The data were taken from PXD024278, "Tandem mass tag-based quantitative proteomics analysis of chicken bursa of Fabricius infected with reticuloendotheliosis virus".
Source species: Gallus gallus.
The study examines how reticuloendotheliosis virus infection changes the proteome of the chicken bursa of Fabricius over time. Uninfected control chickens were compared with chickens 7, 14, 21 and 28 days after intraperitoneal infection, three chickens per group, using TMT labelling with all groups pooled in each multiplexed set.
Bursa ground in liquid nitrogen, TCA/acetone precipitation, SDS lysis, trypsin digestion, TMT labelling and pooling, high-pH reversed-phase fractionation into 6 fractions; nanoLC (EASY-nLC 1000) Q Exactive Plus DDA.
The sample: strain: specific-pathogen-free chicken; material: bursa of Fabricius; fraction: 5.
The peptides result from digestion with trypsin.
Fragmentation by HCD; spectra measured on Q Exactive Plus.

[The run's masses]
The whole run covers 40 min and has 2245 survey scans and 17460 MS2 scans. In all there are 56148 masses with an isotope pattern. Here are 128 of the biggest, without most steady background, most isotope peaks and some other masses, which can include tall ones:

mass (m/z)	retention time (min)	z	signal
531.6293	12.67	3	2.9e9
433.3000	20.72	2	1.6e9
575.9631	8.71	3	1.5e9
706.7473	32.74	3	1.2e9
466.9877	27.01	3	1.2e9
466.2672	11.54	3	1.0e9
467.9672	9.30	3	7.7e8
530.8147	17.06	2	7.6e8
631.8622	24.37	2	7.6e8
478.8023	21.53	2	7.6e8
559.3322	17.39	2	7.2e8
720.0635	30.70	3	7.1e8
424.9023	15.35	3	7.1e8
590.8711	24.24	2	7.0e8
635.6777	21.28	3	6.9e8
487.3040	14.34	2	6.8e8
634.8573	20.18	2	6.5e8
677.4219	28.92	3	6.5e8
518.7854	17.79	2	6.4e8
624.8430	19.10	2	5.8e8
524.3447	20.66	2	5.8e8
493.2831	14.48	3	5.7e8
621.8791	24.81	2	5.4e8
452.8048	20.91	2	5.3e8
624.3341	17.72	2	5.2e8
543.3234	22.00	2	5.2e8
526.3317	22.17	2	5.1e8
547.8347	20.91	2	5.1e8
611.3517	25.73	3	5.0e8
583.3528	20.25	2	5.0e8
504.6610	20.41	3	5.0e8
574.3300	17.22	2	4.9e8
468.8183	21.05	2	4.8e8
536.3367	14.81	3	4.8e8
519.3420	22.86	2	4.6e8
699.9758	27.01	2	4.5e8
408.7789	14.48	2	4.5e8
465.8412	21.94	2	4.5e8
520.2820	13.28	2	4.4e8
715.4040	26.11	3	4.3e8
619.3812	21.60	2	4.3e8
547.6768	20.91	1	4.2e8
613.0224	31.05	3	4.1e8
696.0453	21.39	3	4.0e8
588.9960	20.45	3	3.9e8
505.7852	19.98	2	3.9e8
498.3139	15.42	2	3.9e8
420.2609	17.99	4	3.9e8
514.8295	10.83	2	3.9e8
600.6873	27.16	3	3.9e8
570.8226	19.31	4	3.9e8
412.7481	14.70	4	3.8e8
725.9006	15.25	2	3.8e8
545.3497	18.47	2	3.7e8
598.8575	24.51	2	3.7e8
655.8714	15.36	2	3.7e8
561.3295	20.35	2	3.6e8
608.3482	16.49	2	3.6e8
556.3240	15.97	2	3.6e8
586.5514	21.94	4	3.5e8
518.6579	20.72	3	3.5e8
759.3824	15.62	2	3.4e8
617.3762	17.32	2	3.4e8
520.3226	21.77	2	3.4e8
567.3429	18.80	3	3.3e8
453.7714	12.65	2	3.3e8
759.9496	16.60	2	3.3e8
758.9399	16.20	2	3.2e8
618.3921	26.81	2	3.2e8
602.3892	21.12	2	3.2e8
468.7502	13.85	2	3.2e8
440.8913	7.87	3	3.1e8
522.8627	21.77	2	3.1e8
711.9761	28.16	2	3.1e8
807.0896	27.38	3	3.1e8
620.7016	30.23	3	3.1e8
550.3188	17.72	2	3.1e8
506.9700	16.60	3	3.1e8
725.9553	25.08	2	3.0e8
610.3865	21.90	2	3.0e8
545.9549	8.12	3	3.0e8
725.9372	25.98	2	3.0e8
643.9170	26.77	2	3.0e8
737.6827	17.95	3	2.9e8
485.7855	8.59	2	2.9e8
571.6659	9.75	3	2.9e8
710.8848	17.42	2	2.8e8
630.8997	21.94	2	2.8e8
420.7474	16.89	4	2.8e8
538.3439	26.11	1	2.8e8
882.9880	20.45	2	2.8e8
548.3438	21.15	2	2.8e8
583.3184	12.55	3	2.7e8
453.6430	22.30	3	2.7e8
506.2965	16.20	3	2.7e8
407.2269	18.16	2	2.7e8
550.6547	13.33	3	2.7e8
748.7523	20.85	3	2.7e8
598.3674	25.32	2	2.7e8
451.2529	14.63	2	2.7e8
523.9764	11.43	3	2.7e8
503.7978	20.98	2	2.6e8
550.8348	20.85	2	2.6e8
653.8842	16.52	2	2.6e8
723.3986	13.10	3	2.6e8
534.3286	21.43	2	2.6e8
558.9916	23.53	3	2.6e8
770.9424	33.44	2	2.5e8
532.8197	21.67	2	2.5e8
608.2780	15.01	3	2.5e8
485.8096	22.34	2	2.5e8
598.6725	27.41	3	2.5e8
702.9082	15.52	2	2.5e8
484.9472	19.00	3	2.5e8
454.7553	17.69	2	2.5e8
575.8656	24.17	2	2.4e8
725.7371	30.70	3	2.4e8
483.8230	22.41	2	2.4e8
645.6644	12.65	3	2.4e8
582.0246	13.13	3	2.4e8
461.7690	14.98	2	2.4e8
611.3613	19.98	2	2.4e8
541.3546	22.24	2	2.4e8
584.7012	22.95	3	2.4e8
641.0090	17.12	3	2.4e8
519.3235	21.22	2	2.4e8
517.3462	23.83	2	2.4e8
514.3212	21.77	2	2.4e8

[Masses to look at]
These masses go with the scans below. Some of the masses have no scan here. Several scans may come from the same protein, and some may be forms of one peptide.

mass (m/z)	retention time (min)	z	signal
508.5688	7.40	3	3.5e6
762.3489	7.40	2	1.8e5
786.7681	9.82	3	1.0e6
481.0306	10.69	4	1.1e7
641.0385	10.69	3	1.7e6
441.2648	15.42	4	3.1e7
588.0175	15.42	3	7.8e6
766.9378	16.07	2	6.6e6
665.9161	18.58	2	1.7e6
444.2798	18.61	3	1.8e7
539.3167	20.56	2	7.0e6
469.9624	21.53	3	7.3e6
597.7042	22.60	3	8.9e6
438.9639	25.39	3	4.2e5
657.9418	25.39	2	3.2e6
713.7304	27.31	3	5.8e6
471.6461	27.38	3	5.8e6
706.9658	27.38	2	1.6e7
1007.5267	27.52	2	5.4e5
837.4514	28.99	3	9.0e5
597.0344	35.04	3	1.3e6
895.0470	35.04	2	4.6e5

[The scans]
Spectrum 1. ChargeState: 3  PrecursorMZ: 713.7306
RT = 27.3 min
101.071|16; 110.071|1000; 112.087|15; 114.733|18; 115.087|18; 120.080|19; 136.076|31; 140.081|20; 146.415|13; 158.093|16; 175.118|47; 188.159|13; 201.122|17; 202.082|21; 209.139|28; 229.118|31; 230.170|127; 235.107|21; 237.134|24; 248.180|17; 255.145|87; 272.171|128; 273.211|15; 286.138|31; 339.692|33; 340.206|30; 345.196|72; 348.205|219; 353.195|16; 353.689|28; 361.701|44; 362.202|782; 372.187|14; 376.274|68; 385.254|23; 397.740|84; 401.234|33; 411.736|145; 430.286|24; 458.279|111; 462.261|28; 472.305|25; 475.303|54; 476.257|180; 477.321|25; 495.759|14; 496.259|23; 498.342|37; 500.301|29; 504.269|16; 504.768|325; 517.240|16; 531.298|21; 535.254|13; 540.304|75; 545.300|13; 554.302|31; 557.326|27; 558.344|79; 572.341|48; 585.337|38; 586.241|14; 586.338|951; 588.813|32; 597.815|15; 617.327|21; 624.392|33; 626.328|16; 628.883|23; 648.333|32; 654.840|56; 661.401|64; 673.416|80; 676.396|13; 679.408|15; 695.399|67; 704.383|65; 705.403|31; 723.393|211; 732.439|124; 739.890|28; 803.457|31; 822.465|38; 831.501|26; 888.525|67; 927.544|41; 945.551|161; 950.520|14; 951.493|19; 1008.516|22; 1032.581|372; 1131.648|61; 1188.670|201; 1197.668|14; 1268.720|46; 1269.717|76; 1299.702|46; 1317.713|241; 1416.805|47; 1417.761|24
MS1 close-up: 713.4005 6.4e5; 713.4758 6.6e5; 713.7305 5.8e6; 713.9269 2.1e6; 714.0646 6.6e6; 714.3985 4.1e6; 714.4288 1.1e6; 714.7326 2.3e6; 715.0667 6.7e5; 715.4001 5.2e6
Likeliest peptide: [TMT6plex]-DLQHVEGVSGGVAYLIPR [0.99]
What each peak is: 110.071: H immonium | 586.338: b3 | 362.202: b4^2 | 1032.581: y10 | 504.768: b7^2 | 1317.713: y13 | 723.393: b4 | 1188.670: y12 | 476.257: b6^2 | 945.551: y9 | 411.736: b5^2 | 272.171: y2 | 230.170: tag ion | 732.439: y6 | 458.279: b2 | 255.145: y2-NH3 | 558.344: a3 | 345.196: b1 | 695.399: a4 | 888.525: y8 | 661.401: y5 | 1131.648: y11 | 654.840: b11^2 | 175.118: y1 | 1299.702: y13-H2O | 822.465: b5 | 498.342: y4 | 588.813: b9-H2O^2 | 554.302: b8^2 | 286.138: internal-VEG | 229.118: internal-VE | 136.076: Y immonium | 739.890: b13^2 | 353.689: b4-NH3^2 | 209.139: internal-HV-CO | 557.326: y11-H2O^2 | 831.501: y7 | 430.286: a2 | 237.134: internal-HV | 385.254: y3 | 496.259: b7-NH3^2 | 617.327: b10-H2O^2 | 235.107: internal-AY | 202.082: internal-SGG | 201.122: internal-VE-CO | 101.071: Q immonium | 158.093: y1-NH3 | 353.195: b4-H2O^2 | 626.328: b10^2 | 112.087: R-NH3 immonium | 597.815: b9^2 | 495.759: b7-H2O^2 | 545.300: b8-H2O^2
Probable second peptide in the scan: [TMT6plex]-GNVGFVFTK[TMT6plex], charge 2, m/z 713.93; its peaks: 376.274: y1 | 401.234: b2 | 477.321: y2 | 500.301: b3 | 624.392: y3 | 803.457: b6 | 927.544: y6

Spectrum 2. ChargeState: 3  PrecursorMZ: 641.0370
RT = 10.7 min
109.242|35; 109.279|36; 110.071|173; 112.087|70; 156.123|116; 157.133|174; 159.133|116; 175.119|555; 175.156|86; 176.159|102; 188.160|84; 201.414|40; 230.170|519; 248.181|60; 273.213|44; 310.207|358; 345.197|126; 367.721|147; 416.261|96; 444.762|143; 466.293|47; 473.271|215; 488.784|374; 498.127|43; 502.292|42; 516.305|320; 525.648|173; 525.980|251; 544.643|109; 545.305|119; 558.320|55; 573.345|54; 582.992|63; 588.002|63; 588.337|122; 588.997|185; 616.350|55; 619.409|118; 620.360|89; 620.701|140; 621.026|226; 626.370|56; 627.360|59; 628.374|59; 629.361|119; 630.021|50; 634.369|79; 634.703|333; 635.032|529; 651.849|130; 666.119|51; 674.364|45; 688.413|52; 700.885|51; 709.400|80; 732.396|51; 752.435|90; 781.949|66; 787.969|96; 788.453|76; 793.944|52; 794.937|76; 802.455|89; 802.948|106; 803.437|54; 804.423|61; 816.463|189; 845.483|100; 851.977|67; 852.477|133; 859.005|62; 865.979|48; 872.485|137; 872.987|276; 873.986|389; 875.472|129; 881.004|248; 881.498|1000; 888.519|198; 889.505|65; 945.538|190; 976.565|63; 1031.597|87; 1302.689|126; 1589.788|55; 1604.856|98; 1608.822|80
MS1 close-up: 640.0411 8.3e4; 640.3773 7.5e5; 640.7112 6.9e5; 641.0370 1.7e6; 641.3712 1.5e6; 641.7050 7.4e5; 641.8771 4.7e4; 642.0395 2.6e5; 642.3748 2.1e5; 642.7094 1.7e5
Likeliest peptide: [TMT6plex]-ENK[TMT6plex]DLEDSK[TMT6plex]R [0.95]
What each peak is: 175.119: y1 | 635.032: p-H2O^3 | 230.170: tag ion | 873.986: b9^2 | 488.784: y6^2 | 310.207: y3^2 | 473.271: b4^2 | 945.538: b4 | 367.721: y4^2 | 651.849: b7^2 | 1302.689: b7 | 619.409: y3 | 112.087: R-NH3 immonium | 781.949: y9^2 | 976.565: y6

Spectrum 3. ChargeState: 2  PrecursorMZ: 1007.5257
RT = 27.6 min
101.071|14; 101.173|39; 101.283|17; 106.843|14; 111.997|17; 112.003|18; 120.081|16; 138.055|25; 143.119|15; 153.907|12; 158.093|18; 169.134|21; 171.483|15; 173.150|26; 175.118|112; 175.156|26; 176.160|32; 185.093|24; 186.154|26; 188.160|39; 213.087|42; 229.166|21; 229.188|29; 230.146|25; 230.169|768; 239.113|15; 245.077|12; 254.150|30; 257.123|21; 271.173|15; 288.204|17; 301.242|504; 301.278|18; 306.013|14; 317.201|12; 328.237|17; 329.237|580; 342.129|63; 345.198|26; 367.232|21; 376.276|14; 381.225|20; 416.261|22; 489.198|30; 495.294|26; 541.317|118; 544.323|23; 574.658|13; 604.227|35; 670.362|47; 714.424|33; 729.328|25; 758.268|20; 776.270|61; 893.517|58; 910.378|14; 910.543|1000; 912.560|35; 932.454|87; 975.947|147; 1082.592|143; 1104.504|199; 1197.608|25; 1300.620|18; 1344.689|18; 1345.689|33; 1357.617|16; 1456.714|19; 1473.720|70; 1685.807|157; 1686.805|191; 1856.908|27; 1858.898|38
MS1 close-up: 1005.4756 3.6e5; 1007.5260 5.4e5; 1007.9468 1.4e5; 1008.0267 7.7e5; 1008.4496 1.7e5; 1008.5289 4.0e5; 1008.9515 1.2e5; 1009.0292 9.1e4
Likeliest peptide: unknown

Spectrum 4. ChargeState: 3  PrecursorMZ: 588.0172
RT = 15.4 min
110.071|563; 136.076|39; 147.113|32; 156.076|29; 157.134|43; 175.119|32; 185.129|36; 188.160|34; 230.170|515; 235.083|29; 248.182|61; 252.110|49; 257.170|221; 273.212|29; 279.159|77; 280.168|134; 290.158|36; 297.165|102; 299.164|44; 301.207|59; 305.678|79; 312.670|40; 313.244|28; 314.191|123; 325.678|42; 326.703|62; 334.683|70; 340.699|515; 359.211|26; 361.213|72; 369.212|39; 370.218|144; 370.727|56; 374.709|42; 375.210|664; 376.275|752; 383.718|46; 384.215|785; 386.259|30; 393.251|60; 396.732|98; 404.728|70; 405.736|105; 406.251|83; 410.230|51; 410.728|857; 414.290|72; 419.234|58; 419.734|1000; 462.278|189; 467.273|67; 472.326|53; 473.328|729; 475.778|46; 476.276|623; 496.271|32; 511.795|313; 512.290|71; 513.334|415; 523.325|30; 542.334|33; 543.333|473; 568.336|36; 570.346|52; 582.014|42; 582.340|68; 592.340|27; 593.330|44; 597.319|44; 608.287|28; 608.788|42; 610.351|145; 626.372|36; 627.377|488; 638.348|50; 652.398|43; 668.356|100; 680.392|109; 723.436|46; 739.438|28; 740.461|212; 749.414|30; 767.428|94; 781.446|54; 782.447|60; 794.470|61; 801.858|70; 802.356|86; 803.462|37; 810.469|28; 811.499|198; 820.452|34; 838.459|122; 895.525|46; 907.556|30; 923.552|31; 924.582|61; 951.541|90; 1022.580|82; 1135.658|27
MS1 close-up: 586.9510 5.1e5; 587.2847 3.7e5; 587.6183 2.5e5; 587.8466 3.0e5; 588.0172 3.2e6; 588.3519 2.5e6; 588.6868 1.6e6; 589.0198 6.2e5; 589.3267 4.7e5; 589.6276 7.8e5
Likeliest peptide: [TMT6plex]-ALEHSALAINHK[TMT6plex] [0.99]
What each peak is: 419.734: b6^2 | 410.728: b6-H2O^2 | 384.215: b5^2 | 376.275: y1 | 375.210: b5-H2O^2 | 476.276: b7^2 | 110.071: H immonium | 230.170: tag ion | 340.699: b4^2 | 627.377: y3 | 543.333: b3 | 513.334: y2 | 511.795: b8^2 | 257.170: y2^2 | 740.461: y4 | 811.499: y5 | 314.191: y3^2 | 838.459: b6 | 680.392: b4 | 767.428: b5 | 951.541: b7 | 406.251: y5^2 | 1022.580: b8 | 305.678: y3-NH3^2 | 414.290: b2 | 582.340: p-NH3^3 | 467.273: b7-H2O^2 | 794.470: y5-NH3 | 924.582: y6 | 301.207: b1 | 252.110: internal-NH | 723.436: y4-NH3 | 652.398: a4 | 157.134: internal-AL-CO | 582.014: p-H2O^3 | 185.129: internal-AL | 568.336: b9^2 | 820.452: b6-H2O | 923.552: a7 | 907.556: y6-NH3 | 749.414: b5-H2O | 273.212: a1 | 810.469: a6 | 1135.658: b9

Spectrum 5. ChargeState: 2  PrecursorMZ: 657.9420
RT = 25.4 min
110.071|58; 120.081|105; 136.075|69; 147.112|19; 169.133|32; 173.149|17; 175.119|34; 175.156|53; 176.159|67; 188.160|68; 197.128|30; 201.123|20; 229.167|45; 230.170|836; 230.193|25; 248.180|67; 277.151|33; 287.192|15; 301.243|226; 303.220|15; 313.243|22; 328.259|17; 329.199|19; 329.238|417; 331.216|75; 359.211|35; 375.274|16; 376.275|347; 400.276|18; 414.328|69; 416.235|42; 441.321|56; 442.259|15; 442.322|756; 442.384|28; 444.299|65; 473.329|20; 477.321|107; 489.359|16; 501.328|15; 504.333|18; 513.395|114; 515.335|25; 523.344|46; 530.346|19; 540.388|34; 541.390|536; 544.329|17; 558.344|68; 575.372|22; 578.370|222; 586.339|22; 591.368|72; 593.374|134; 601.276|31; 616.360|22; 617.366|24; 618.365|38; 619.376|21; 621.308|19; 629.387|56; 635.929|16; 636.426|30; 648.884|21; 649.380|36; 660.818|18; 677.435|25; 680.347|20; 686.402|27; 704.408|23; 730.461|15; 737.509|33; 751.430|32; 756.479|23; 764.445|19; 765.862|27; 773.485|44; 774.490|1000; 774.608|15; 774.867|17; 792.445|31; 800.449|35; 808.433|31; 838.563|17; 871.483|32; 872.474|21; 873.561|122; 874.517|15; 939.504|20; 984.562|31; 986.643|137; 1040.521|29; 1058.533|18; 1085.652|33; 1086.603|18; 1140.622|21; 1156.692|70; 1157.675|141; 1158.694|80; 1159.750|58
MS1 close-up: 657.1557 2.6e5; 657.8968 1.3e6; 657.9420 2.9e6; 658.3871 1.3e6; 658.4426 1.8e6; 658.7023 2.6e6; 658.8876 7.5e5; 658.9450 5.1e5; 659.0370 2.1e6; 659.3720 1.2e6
Likeliest peptide: [TMT6plex]-VLVPVTTK[TMT6plex] [0.99]
What each peak is: 774.490: y5 | 230.170: tag ion | 442.322: b2 | 541.390: b3 | 329.238: b1 | 376.275: y1 | 301.243: a1 | 578.370: y3 | 986.643: y7 | 873.561: y6 | 513.395: a3 | 477.321: y2 | 414.328: a2 | 737.509: b5 | 169.133: internal-VP-CO | 197.128: internal-VP | 677.435: y4 | 756.479: y5-H2O | 201.123: internal-VT | 838.563: b6

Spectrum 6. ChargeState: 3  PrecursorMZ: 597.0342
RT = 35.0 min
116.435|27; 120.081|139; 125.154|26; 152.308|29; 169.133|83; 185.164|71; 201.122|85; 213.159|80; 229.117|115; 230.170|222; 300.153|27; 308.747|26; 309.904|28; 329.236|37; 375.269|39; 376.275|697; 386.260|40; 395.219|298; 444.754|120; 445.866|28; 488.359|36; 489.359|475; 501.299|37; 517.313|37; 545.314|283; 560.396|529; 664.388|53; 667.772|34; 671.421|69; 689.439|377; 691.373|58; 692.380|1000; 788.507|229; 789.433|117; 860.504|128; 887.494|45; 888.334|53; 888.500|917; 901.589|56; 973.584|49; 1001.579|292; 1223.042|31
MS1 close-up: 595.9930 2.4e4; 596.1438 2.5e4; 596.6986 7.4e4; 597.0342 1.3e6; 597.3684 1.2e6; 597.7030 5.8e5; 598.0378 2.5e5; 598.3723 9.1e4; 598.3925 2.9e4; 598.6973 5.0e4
Likeliest peptide: [TMT6plex]-VSEFPVIVEALK[TMT6plex] [0.99]
What each peak is: 692.380: b4 | 888.500: b6 | 376.275: y1 | 560.396: y3 | 489.359: y2 | 689.439: y4 | 1001.579: b7 | 545.314: b3 | 788.507: y5 | 230.170: tag ion | 120.081: F immonium | 860.504: a6 | 789.433: b5 | 229.117: internal-VE | 201.122: internal-VE-CO | 213.159: internal-VI | 185.164: internal-VI-CO | 671.421: y4-H2O | 901.589: y6 | 664.388: a4 | 973.584: a7 | 329.236: b1 | 517.313: a3 | 300.153: internal-VEA

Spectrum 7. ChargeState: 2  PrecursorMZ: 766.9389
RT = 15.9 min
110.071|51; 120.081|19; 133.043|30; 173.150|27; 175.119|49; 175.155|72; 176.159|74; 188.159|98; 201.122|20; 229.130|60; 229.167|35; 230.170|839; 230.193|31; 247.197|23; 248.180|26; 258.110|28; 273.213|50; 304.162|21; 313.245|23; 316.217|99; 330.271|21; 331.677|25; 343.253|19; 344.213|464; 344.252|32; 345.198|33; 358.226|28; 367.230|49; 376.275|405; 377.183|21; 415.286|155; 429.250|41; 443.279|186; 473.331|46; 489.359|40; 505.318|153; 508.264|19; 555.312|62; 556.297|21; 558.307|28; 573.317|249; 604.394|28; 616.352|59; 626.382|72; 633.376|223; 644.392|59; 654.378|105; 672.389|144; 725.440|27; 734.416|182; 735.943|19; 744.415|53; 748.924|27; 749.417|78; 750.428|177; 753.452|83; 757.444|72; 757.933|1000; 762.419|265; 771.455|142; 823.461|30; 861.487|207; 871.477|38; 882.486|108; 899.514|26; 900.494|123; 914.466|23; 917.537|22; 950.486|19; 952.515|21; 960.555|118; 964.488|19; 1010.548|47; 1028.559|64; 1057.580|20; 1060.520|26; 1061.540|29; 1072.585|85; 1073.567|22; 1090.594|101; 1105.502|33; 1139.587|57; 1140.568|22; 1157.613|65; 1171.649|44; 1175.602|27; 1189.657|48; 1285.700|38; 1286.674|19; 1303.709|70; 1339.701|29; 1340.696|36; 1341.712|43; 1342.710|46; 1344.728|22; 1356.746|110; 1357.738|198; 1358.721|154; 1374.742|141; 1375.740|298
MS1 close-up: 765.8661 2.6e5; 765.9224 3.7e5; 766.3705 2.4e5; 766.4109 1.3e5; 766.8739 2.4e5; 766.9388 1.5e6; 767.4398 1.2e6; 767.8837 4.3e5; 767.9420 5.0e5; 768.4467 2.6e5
Likeliest peptide: [TMT6plex]-NLTGGLGGEEK[TMT6plex] [0.50]
What each peak is: 757.933: p-H2O^2 | 230.170: tag ion | 344.213: b1 | 376.275: y1 | 861.487: y6 | 505.318: y2 | 672.389: b5 | 900.494: y7-H2O | 882.486: b8-NH3 | 654.378: b5-H2O | 316.217: a1 | 1028.559: b9 | 644.392: a5 | 616.352: y3-H2O | 1139.587: b10-H2O | 1189.657: y10 | 1010.548: b9-H2O | 1171.649: y10-H2O | 899.514: b8 | 1140.568: b10-NH3

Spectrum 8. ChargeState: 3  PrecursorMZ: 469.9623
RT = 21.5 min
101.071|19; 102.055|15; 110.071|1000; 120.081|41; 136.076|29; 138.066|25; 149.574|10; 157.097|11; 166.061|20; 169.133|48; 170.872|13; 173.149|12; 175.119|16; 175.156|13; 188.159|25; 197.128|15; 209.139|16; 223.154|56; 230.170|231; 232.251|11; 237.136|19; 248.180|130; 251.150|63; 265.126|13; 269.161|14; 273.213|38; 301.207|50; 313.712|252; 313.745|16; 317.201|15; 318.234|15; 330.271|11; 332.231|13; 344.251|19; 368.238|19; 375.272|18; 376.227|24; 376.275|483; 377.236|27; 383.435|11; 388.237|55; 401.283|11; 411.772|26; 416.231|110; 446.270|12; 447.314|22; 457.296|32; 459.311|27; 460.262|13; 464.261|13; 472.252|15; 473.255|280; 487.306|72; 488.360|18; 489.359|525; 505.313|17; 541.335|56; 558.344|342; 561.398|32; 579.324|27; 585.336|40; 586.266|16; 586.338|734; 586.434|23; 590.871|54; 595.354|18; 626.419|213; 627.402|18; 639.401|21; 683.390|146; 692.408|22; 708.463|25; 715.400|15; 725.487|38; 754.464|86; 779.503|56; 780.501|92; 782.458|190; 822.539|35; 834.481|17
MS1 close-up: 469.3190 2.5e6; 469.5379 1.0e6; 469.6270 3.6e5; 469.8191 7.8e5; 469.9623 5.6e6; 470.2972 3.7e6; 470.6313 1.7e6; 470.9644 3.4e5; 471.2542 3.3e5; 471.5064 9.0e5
Likeliest peptide: [TMT6plex]-ADGLPVHLK[TMT6plex] [0.99]
What each peak is: 110.071: H immonium | 586.338: b4 | 489.359: y2 | 376.275: y1 | 558.344: a4 | 473.255: b3 | 313.712: y3^2 | 230.170: tag ion | 626.419: y3 | 782.458: b6 | 683.390: b5 | 416.231: b2 | 754.464: a6 | 251.150: internal-HL | 223.154: internal-HL-CO | 388.237: a2 | 301.207: b1 | 169.133: internal-PV-CO | 273.213: a1 | 725.487: y4 | 822.539: y5 | 411.772: y5^2 | 708.463: y4-NH3 | 237.136: internal-VH | 209.139: internal-VH-CO | 197.128: internal-PV | 460.262: b7^2

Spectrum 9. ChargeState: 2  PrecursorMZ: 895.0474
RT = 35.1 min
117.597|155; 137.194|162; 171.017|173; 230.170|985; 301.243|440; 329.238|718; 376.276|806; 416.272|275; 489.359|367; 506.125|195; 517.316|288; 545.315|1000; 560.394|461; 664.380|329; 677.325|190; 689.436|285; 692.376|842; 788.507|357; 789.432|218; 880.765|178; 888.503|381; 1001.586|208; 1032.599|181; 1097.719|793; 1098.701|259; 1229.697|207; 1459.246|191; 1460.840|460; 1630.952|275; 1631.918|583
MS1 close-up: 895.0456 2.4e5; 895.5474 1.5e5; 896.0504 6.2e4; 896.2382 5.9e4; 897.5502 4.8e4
Same neutral mass as scan 6, at another charge and at about the same time. Recurring here: that scan's b5, b6, b7, y1, y2, y3, y4 and y5.
Likeliest peptide: [TMT6plex]-VSEFPVIVEALK[TMT6plex] [0.99]
What each peak is: 545.315: b3 | 230.170: tag ion | 692.376: b4 | 376.276: y1 | 1097.719: y8 | 329.238: b1 | 560.394: y3 | 1460.840: y11 | 301.243: a1 | 888.503: b6 | 489.359: y2 | 788.507: y5 | 517.316: a3 | 689.436: y4 | 416.272: b2 | 789.432: b5 | 1001.586: b7 | 1229.697: b9

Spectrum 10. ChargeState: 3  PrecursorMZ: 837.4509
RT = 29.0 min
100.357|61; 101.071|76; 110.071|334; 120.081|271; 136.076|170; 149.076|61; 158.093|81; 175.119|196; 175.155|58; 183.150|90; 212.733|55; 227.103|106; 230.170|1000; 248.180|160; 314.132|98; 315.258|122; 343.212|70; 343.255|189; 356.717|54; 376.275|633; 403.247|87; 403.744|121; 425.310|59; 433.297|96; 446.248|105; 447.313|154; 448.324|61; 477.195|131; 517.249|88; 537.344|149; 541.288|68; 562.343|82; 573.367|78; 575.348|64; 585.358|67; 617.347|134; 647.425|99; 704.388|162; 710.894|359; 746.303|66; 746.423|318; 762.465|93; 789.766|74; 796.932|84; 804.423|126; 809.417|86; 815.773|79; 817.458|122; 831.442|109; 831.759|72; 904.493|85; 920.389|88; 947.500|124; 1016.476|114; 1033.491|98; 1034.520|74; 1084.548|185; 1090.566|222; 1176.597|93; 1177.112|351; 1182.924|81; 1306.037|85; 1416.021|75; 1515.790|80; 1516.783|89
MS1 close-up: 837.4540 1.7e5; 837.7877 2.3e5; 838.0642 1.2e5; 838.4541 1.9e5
Likeliest peptide: [TMT6plex]-LTMELTGDSMEVK[TMT6plex]PIMTR [0.99]
What each peak is: 230.170: tag ion | 710.894: y10^2 | 1090.566: b8 | 175.119: y1 | 343.255: b1 | 1084.548: y17^2 | 704.388: b4 | 537.344: y7^2 | 617.347: y5 | 947.500: b13^2 | 817.458: b5 | 315.258: a1 | 831.442: p-H2O^3 | 796.932: y12^2 | 158.093: y1-NH3 | 575.348: b3

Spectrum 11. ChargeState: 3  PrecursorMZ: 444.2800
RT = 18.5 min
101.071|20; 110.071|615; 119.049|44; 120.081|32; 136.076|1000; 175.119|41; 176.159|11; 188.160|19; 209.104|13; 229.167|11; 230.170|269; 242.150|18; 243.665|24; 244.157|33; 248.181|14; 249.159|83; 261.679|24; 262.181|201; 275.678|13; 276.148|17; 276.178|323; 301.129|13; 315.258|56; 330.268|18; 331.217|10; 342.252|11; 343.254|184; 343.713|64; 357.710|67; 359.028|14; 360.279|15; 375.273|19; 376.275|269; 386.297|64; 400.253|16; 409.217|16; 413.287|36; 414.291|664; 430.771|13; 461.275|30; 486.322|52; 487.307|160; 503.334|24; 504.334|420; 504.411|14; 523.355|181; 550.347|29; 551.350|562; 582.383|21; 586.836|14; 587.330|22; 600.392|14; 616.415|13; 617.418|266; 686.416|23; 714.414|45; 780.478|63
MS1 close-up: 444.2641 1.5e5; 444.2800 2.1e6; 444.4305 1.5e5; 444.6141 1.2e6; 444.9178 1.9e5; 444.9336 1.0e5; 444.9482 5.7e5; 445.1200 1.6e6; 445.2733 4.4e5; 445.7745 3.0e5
Likeliest peptide: [TMT6plex]-LAHYLQK[TMT6plex] [0.99]
What each peak is: 136.076: Y immonium | 414.291: b2 | 110.071: H immonium | 551.350: b3 | 504.334: y2 | 276.178: b3^2 | 376.275: y1 | 230.170: tag ion | 617.418: y3 | 343.254: b1 | 523.355: a3 | 487.307: y2-NH3 | 357.710: b4^2 | 386.297: a2 | 780.478: y4 | 315.258: a1 | 486.322: y2-H2O | 714.414: b4 | 244.157: y2-NH3^2 | 686.416: a4 | 101.071: Q immonium | 242.150: internal-LQ | 600.392: y3-NH3 | 209.104: internal-AH | 301.129: internal-HY

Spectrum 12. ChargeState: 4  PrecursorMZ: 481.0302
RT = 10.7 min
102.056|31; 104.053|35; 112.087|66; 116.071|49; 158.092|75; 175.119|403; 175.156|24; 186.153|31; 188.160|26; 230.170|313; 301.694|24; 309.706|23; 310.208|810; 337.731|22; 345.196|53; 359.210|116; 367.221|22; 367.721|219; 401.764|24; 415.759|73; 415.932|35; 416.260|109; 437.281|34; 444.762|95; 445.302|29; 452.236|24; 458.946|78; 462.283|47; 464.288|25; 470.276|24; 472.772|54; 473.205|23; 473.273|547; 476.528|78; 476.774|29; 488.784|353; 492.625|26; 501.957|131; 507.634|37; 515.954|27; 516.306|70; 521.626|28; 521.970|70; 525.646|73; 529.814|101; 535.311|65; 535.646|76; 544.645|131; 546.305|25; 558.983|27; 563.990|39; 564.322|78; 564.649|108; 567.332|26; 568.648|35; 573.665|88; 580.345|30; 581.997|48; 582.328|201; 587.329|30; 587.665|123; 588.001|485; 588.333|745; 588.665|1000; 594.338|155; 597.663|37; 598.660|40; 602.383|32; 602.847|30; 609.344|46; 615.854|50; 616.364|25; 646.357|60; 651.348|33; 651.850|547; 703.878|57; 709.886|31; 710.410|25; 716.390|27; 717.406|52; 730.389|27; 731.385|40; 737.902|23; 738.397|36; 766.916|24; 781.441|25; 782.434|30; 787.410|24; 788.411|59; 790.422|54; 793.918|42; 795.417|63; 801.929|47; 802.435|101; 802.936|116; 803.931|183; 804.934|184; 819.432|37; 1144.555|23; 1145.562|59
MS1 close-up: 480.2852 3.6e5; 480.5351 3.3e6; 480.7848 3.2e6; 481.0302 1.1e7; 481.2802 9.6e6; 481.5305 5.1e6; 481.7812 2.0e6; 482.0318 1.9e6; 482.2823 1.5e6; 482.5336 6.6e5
The same neutral mass as scan 2, in a different charge state and at about the same time. Recurring here: that scan's b4^2, b7^2, y1, y3^2, y4^2 and y6^2.
Likeliest peptide: [TMT6plex]-ENK[TMT6plex]DLEDSK[TMT6plex]R [0.99]
What each peak is: 310.208: y3^2 | 651.850: b7^2 | 473.273: b4^2 | 175.119: y1 | 488.784: y6^2 | 230.170: tag ion | 367.721: y4^2 | 594.338: b6^2 | 359.210: b1 | 529.814: b5^2 | 476.528: p-H2O^4 | 158.092: y1-NH3 | 415.759: b3^2 | 112.087: R-NH3 immonium | 717.406: y4-NH3 | 602.383: y3-NH3 | 102.056: E immonium | 476.774: p-NH3^4 | 301.694: y3-NH3^2

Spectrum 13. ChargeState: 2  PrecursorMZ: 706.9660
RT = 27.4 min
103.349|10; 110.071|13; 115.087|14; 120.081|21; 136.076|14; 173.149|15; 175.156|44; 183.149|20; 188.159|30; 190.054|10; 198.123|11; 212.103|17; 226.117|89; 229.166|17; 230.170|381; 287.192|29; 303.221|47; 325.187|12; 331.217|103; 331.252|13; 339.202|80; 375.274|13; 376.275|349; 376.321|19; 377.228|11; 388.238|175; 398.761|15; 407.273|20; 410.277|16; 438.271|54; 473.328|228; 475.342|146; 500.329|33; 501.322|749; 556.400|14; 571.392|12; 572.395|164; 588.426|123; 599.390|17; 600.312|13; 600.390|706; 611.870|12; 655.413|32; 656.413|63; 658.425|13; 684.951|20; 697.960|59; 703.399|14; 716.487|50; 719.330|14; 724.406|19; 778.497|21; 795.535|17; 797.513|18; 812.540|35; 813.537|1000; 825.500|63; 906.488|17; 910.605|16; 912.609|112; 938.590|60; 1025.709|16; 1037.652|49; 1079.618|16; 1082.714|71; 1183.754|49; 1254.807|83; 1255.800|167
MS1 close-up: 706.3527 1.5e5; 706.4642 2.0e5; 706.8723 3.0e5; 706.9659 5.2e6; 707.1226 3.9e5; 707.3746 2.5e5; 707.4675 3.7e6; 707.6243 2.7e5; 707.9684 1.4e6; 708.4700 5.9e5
Likeliest peptide: [TMT6plex]-TGLVPQLVK[TMT6plex] [0.99]
What each peak is: 813.537: y5 | 501.322: b3 | 600.390: b4 | 230.170: tag ion | 376.275: y1 | 473.328: a3 | 388.238: b2 | 572.395: a4 | 475.342: y2 | 588.426: y3 | 912.609: y6 | 331.217: b1 | 226.117: internal-PQ | 339.202: internal-PQL | 1082.714: y8 | 825.500: b6 | 938.590: b7 | 697.960: p-H2O^2 | 438.271: internal-LVPQ | 716.487: y4 | 1037.652: b8 | 303.221: a1 | 407.273: y5^2 | 398.761: y5-NH3^2 | 325.187: internal-VPQ | 198.123: internal-PQ-CO

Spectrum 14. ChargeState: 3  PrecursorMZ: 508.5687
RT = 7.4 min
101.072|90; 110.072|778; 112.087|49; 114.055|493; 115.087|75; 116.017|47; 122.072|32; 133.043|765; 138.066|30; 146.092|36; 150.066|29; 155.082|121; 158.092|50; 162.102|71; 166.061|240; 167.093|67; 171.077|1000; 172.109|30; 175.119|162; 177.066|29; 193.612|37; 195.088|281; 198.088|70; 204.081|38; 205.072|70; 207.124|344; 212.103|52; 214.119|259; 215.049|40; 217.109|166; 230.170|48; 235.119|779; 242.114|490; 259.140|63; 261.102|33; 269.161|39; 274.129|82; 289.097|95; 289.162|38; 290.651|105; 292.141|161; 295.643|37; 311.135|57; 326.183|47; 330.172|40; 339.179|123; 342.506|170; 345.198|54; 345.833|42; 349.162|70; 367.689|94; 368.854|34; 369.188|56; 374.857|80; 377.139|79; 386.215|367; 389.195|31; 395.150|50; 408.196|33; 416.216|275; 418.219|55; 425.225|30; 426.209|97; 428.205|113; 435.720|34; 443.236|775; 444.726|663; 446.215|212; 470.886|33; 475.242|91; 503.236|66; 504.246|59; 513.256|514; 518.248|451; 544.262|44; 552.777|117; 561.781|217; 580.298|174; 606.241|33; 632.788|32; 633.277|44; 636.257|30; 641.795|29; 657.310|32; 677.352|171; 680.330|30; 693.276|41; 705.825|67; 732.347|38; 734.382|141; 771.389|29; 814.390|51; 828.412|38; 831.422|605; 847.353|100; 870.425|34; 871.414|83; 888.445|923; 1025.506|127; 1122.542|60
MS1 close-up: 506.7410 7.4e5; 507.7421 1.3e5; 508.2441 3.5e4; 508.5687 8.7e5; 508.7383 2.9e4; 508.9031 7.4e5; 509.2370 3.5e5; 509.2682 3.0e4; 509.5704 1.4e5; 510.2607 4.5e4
Likeliest peptide: [Acetyl]-AGAC[Carbamidomethyl]PHGPGPHGPGGR [0.99]
What each peak is: 171.077: b2 | 888.445: y10 | 235.119: internal-PH | 110.072: H immonium | 443.236: y5 | 133.043: C(cam) immonium | 444.726: y10^2 | 831.422: y9 | 513.256: y11^2 | 114.055: b1 | 242.114: b3 | 386.215: y4 | 207.124: internal-PH-CO | 195.088: internal-HG | 416.216: y9^2 | 214.119: a3 | 561.781: y12^2 | 446.215: internal-PHGPG | 580.298: y6 | 677.352: y7 | 175.119: y1 | 292.141: internal-PHG | 1025.506: y11 | 339.179: y7^2 | 155.082: internal-GP | 290.651: y6^2 | 847.353: b9 | 426.209: y5-NH3 | 289.097: internal-GAC[Carbamidomethyl] | 367.689: y8^2 | 871.414: y10-NH3 | 349.162: internal-HGPG | 705.825: y15^2 | 167.093: internal-HG-CO | 503.236: internal-PHGPGG | 369.188: y4-NH3 | 212.103: internal-GPG | 814.390: y9-NH3 | 158.092: y1-NH3 | 395.150: internal-C[Carbamidomethyl]PH | 112.087: R-NH3 immonium | 693.276: b7 | 289.162: y3 | 193.612: y4^2 | 470.886: y15^3 | 389.195: internal-PHGP | 636.257: b6 | 641.795: y13^2

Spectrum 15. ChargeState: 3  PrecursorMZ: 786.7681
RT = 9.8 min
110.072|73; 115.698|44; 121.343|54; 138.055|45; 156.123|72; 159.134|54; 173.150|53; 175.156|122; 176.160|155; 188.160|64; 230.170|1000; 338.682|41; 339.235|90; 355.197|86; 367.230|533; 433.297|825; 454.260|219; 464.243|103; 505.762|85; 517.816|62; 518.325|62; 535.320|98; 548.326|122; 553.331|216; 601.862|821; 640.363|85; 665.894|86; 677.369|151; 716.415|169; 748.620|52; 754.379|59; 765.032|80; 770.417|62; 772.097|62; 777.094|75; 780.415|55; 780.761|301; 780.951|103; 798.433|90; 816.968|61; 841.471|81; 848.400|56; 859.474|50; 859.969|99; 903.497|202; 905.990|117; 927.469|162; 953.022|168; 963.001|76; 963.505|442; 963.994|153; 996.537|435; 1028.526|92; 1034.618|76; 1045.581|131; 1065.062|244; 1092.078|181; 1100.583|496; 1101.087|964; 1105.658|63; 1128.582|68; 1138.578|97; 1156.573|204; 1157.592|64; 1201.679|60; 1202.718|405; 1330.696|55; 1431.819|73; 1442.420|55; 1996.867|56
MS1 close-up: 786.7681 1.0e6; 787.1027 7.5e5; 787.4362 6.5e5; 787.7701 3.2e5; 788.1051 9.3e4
Likeliest peptide: [TMT6plex]-HSVSSAETQPAK[TMT6plex]EDGK[TMT6plex] [0.99]
What each peak is: 230.170: tag ion | 433.297: y2 | 601.862: y7^2 | 367.230: b1 | 963.505: b14^2 | 996.537: y15^2 | 1202.718: y7 | 780.761: p-H2O^3 | 454.260: b2 | 553.331: b3 | 1156.573: b9 | 903.497: y13^2 | 716.415: y9^2 | 953.022: y14^2 | 927.469: b7 | 677.369: y4 | 548.326: y3 | 905.990: b13^2 | 464.243: b7^2 | 859.969: y12^2 | 535.320: b3-H2O | 1138.578: b9-H2O | 1028.526: b8 | 798.433: b6 | 339.235: a1 | 665.894: y8^2 | 355.197: b5-H2O^2 | 505.762: b8-H2O^2 | 640.363: b4 | 841.471: b12^2 | 1034.618: y5 | 1431.819: y9 | 110.072: H immonium | 1128.582: a9 | 1105.658: y6 | 517.816: y5^2 | 780.415: b6-H2O

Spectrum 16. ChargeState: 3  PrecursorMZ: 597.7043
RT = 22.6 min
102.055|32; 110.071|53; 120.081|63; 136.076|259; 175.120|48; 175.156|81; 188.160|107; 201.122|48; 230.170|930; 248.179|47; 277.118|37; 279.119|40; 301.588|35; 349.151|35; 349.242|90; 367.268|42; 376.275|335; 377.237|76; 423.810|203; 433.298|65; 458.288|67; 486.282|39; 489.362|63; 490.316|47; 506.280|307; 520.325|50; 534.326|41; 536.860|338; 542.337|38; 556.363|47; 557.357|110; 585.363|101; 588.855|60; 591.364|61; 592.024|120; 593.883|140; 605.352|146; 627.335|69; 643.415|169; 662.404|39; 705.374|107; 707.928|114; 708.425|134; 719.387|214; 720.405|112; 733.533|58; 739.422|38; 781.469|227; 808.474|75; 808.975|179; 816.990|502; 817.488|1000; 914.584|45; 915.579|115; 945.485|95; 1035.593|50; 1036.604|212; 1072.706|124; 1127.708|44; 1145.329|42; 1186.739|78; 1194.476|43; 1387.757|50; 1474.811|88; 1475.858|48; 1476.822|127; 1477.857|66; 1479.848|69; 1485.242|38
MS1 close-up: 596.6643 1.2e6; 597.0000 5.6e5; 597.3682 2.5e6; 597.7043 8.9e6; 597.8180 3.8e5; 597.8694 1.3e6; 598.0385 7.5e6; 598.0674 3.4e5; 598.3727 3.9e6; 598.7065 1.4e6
Likeliest peptide: [TMT6plex]-FEVNPELK[TMT6plex]K[TMT6plex] [0.99]
What each peak is: 230.170: tag ion | 536.860: y5^2 | 376.275: y1 | 506.280: b2 | 719.387: b4 | 423.810: y3^2 | 643.415: y7^2 | 605.352: b3 | 593.883: y6^2 | 708.425: b8^2 | 1072.706: y5 | 592.024: p-NH3^3 | 707.928: y8^2 | 585.363: y6-NH3^2 | 945.485: b6 | 349.242: a1 | 1186.739: y6 | 377.237: b1 | 120.081: F immonium | 733.533: y2 | 367.268: y2^2 | 102.055: E immonium

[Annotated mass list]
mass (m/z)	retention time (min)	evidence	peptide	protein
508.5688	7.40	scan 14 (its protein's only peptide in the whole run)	[Acetyl]-AGAC[Carbamidomethyl]PHGPGPHGPGGR	FNTB (rests on one peptide)
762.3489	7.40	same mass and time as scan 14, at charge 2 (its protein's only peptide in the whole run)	[Acetyl]-AGAC[Carbamidomethyl]PHGPGPHGPGGR	FNTB (rests on one peptide)
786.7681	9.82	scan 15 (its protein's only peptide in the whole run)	[TMT6plex]-HSVSSAETQPAK[TMT6plex]EDGK[TMT6plex]	EPB41L2 (rests on one peptide)
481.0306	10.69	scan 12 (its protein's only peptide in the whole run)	[TMT6plex]-ENK[TMT6plex]DLEDSK[TMT6plex]R	GOLM1 (rests on one peptide)
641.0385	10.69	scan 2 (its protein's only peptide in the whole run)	[TMT6plex]-ENK[TMT6plex]DLEDSK[TMT6plex]R	GOLM1 (rests on one peptide)
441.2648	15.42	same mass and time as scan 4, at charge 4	[TMT6plex]-ALEHSALAINHK[TMT6plex]	CTPS1
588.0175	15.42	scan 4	[TMT6plex]-ALEHSALAINHK[TMT6plex]	CTPS1
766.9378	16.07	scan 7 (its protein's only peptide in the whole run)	[TMT6plex]-NLTGGLGGEEK[TMT6plex] (uncertain)	T/Asp718#1 (A9DA55), if the peptide is right (rests on one peptide)
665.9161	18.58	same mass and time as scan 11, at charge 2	[TMT6plex]-LAHYLQK[TMT6plex]	CTPS1
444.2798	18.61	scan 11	[TMT6plex]-LAHYLQK[TMT6plex]	CTPS1
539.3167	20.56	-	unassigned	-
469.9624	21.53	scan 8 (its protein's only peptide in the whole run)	[TMT6plex]-ADGLPVHLK[TMT6plex]	COX7A2L (rests on one peptide)
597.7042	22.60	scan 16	[TMT6plex]-FEVNPELK[TMT6plex]K[TMT6plex]	CTPS1
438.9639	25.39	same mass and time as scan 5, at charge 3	[TMT6plex]-VLVPVTTK[TMT6plex]	RIC8B
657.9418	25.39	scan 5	[TMT6plex]-VLVPVTTK[TMT6plex]	RIC8B
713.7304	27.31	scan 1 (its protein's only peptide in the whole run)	[TMT6plex]-DLQHVEGVSGGVAYLIPR	CD48 (rests on one peptide)
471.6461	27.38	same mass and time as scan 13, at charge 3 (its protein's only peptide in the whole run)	[TMT6plex]-TGLVPQLVK[TMT6plex]	KPNA2 (rests on one peptide)
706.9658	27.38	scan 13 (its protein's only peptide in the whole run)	[TMT6plex]-TGLVPQLVK[TMT6plex]	KPNA2 (rests on one peptide)
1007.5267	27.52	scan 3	unassigned	-
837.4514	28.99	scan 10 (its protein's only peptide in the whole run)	[TMT6plex]-LTMELTGDSMEVK[TMT6plex]PIMTR	SUDS3 (rests on one peptide)
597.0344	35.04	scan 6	[TMT6plex]-VSEFPVIVEALK[TMT6plex]	RIC8B
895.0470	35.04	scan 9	[TMT6plex]-VSEFPVIVEALK[TMT6plex]	RIC8B

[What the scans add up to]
- Scans 4, 11 and 16: 3 peptides of CTP synthase (CTPS1, A0A1D5PSR2). These scans cover residues 348-359, 510-518 and 579-585 of its 619 residues.
- Scans 5, 6 and 9: 2 peptides of Synembryn (RIC8B, A0A1D5PF61). These scans cover residues 81-88 and 110-121 of its 537 residues.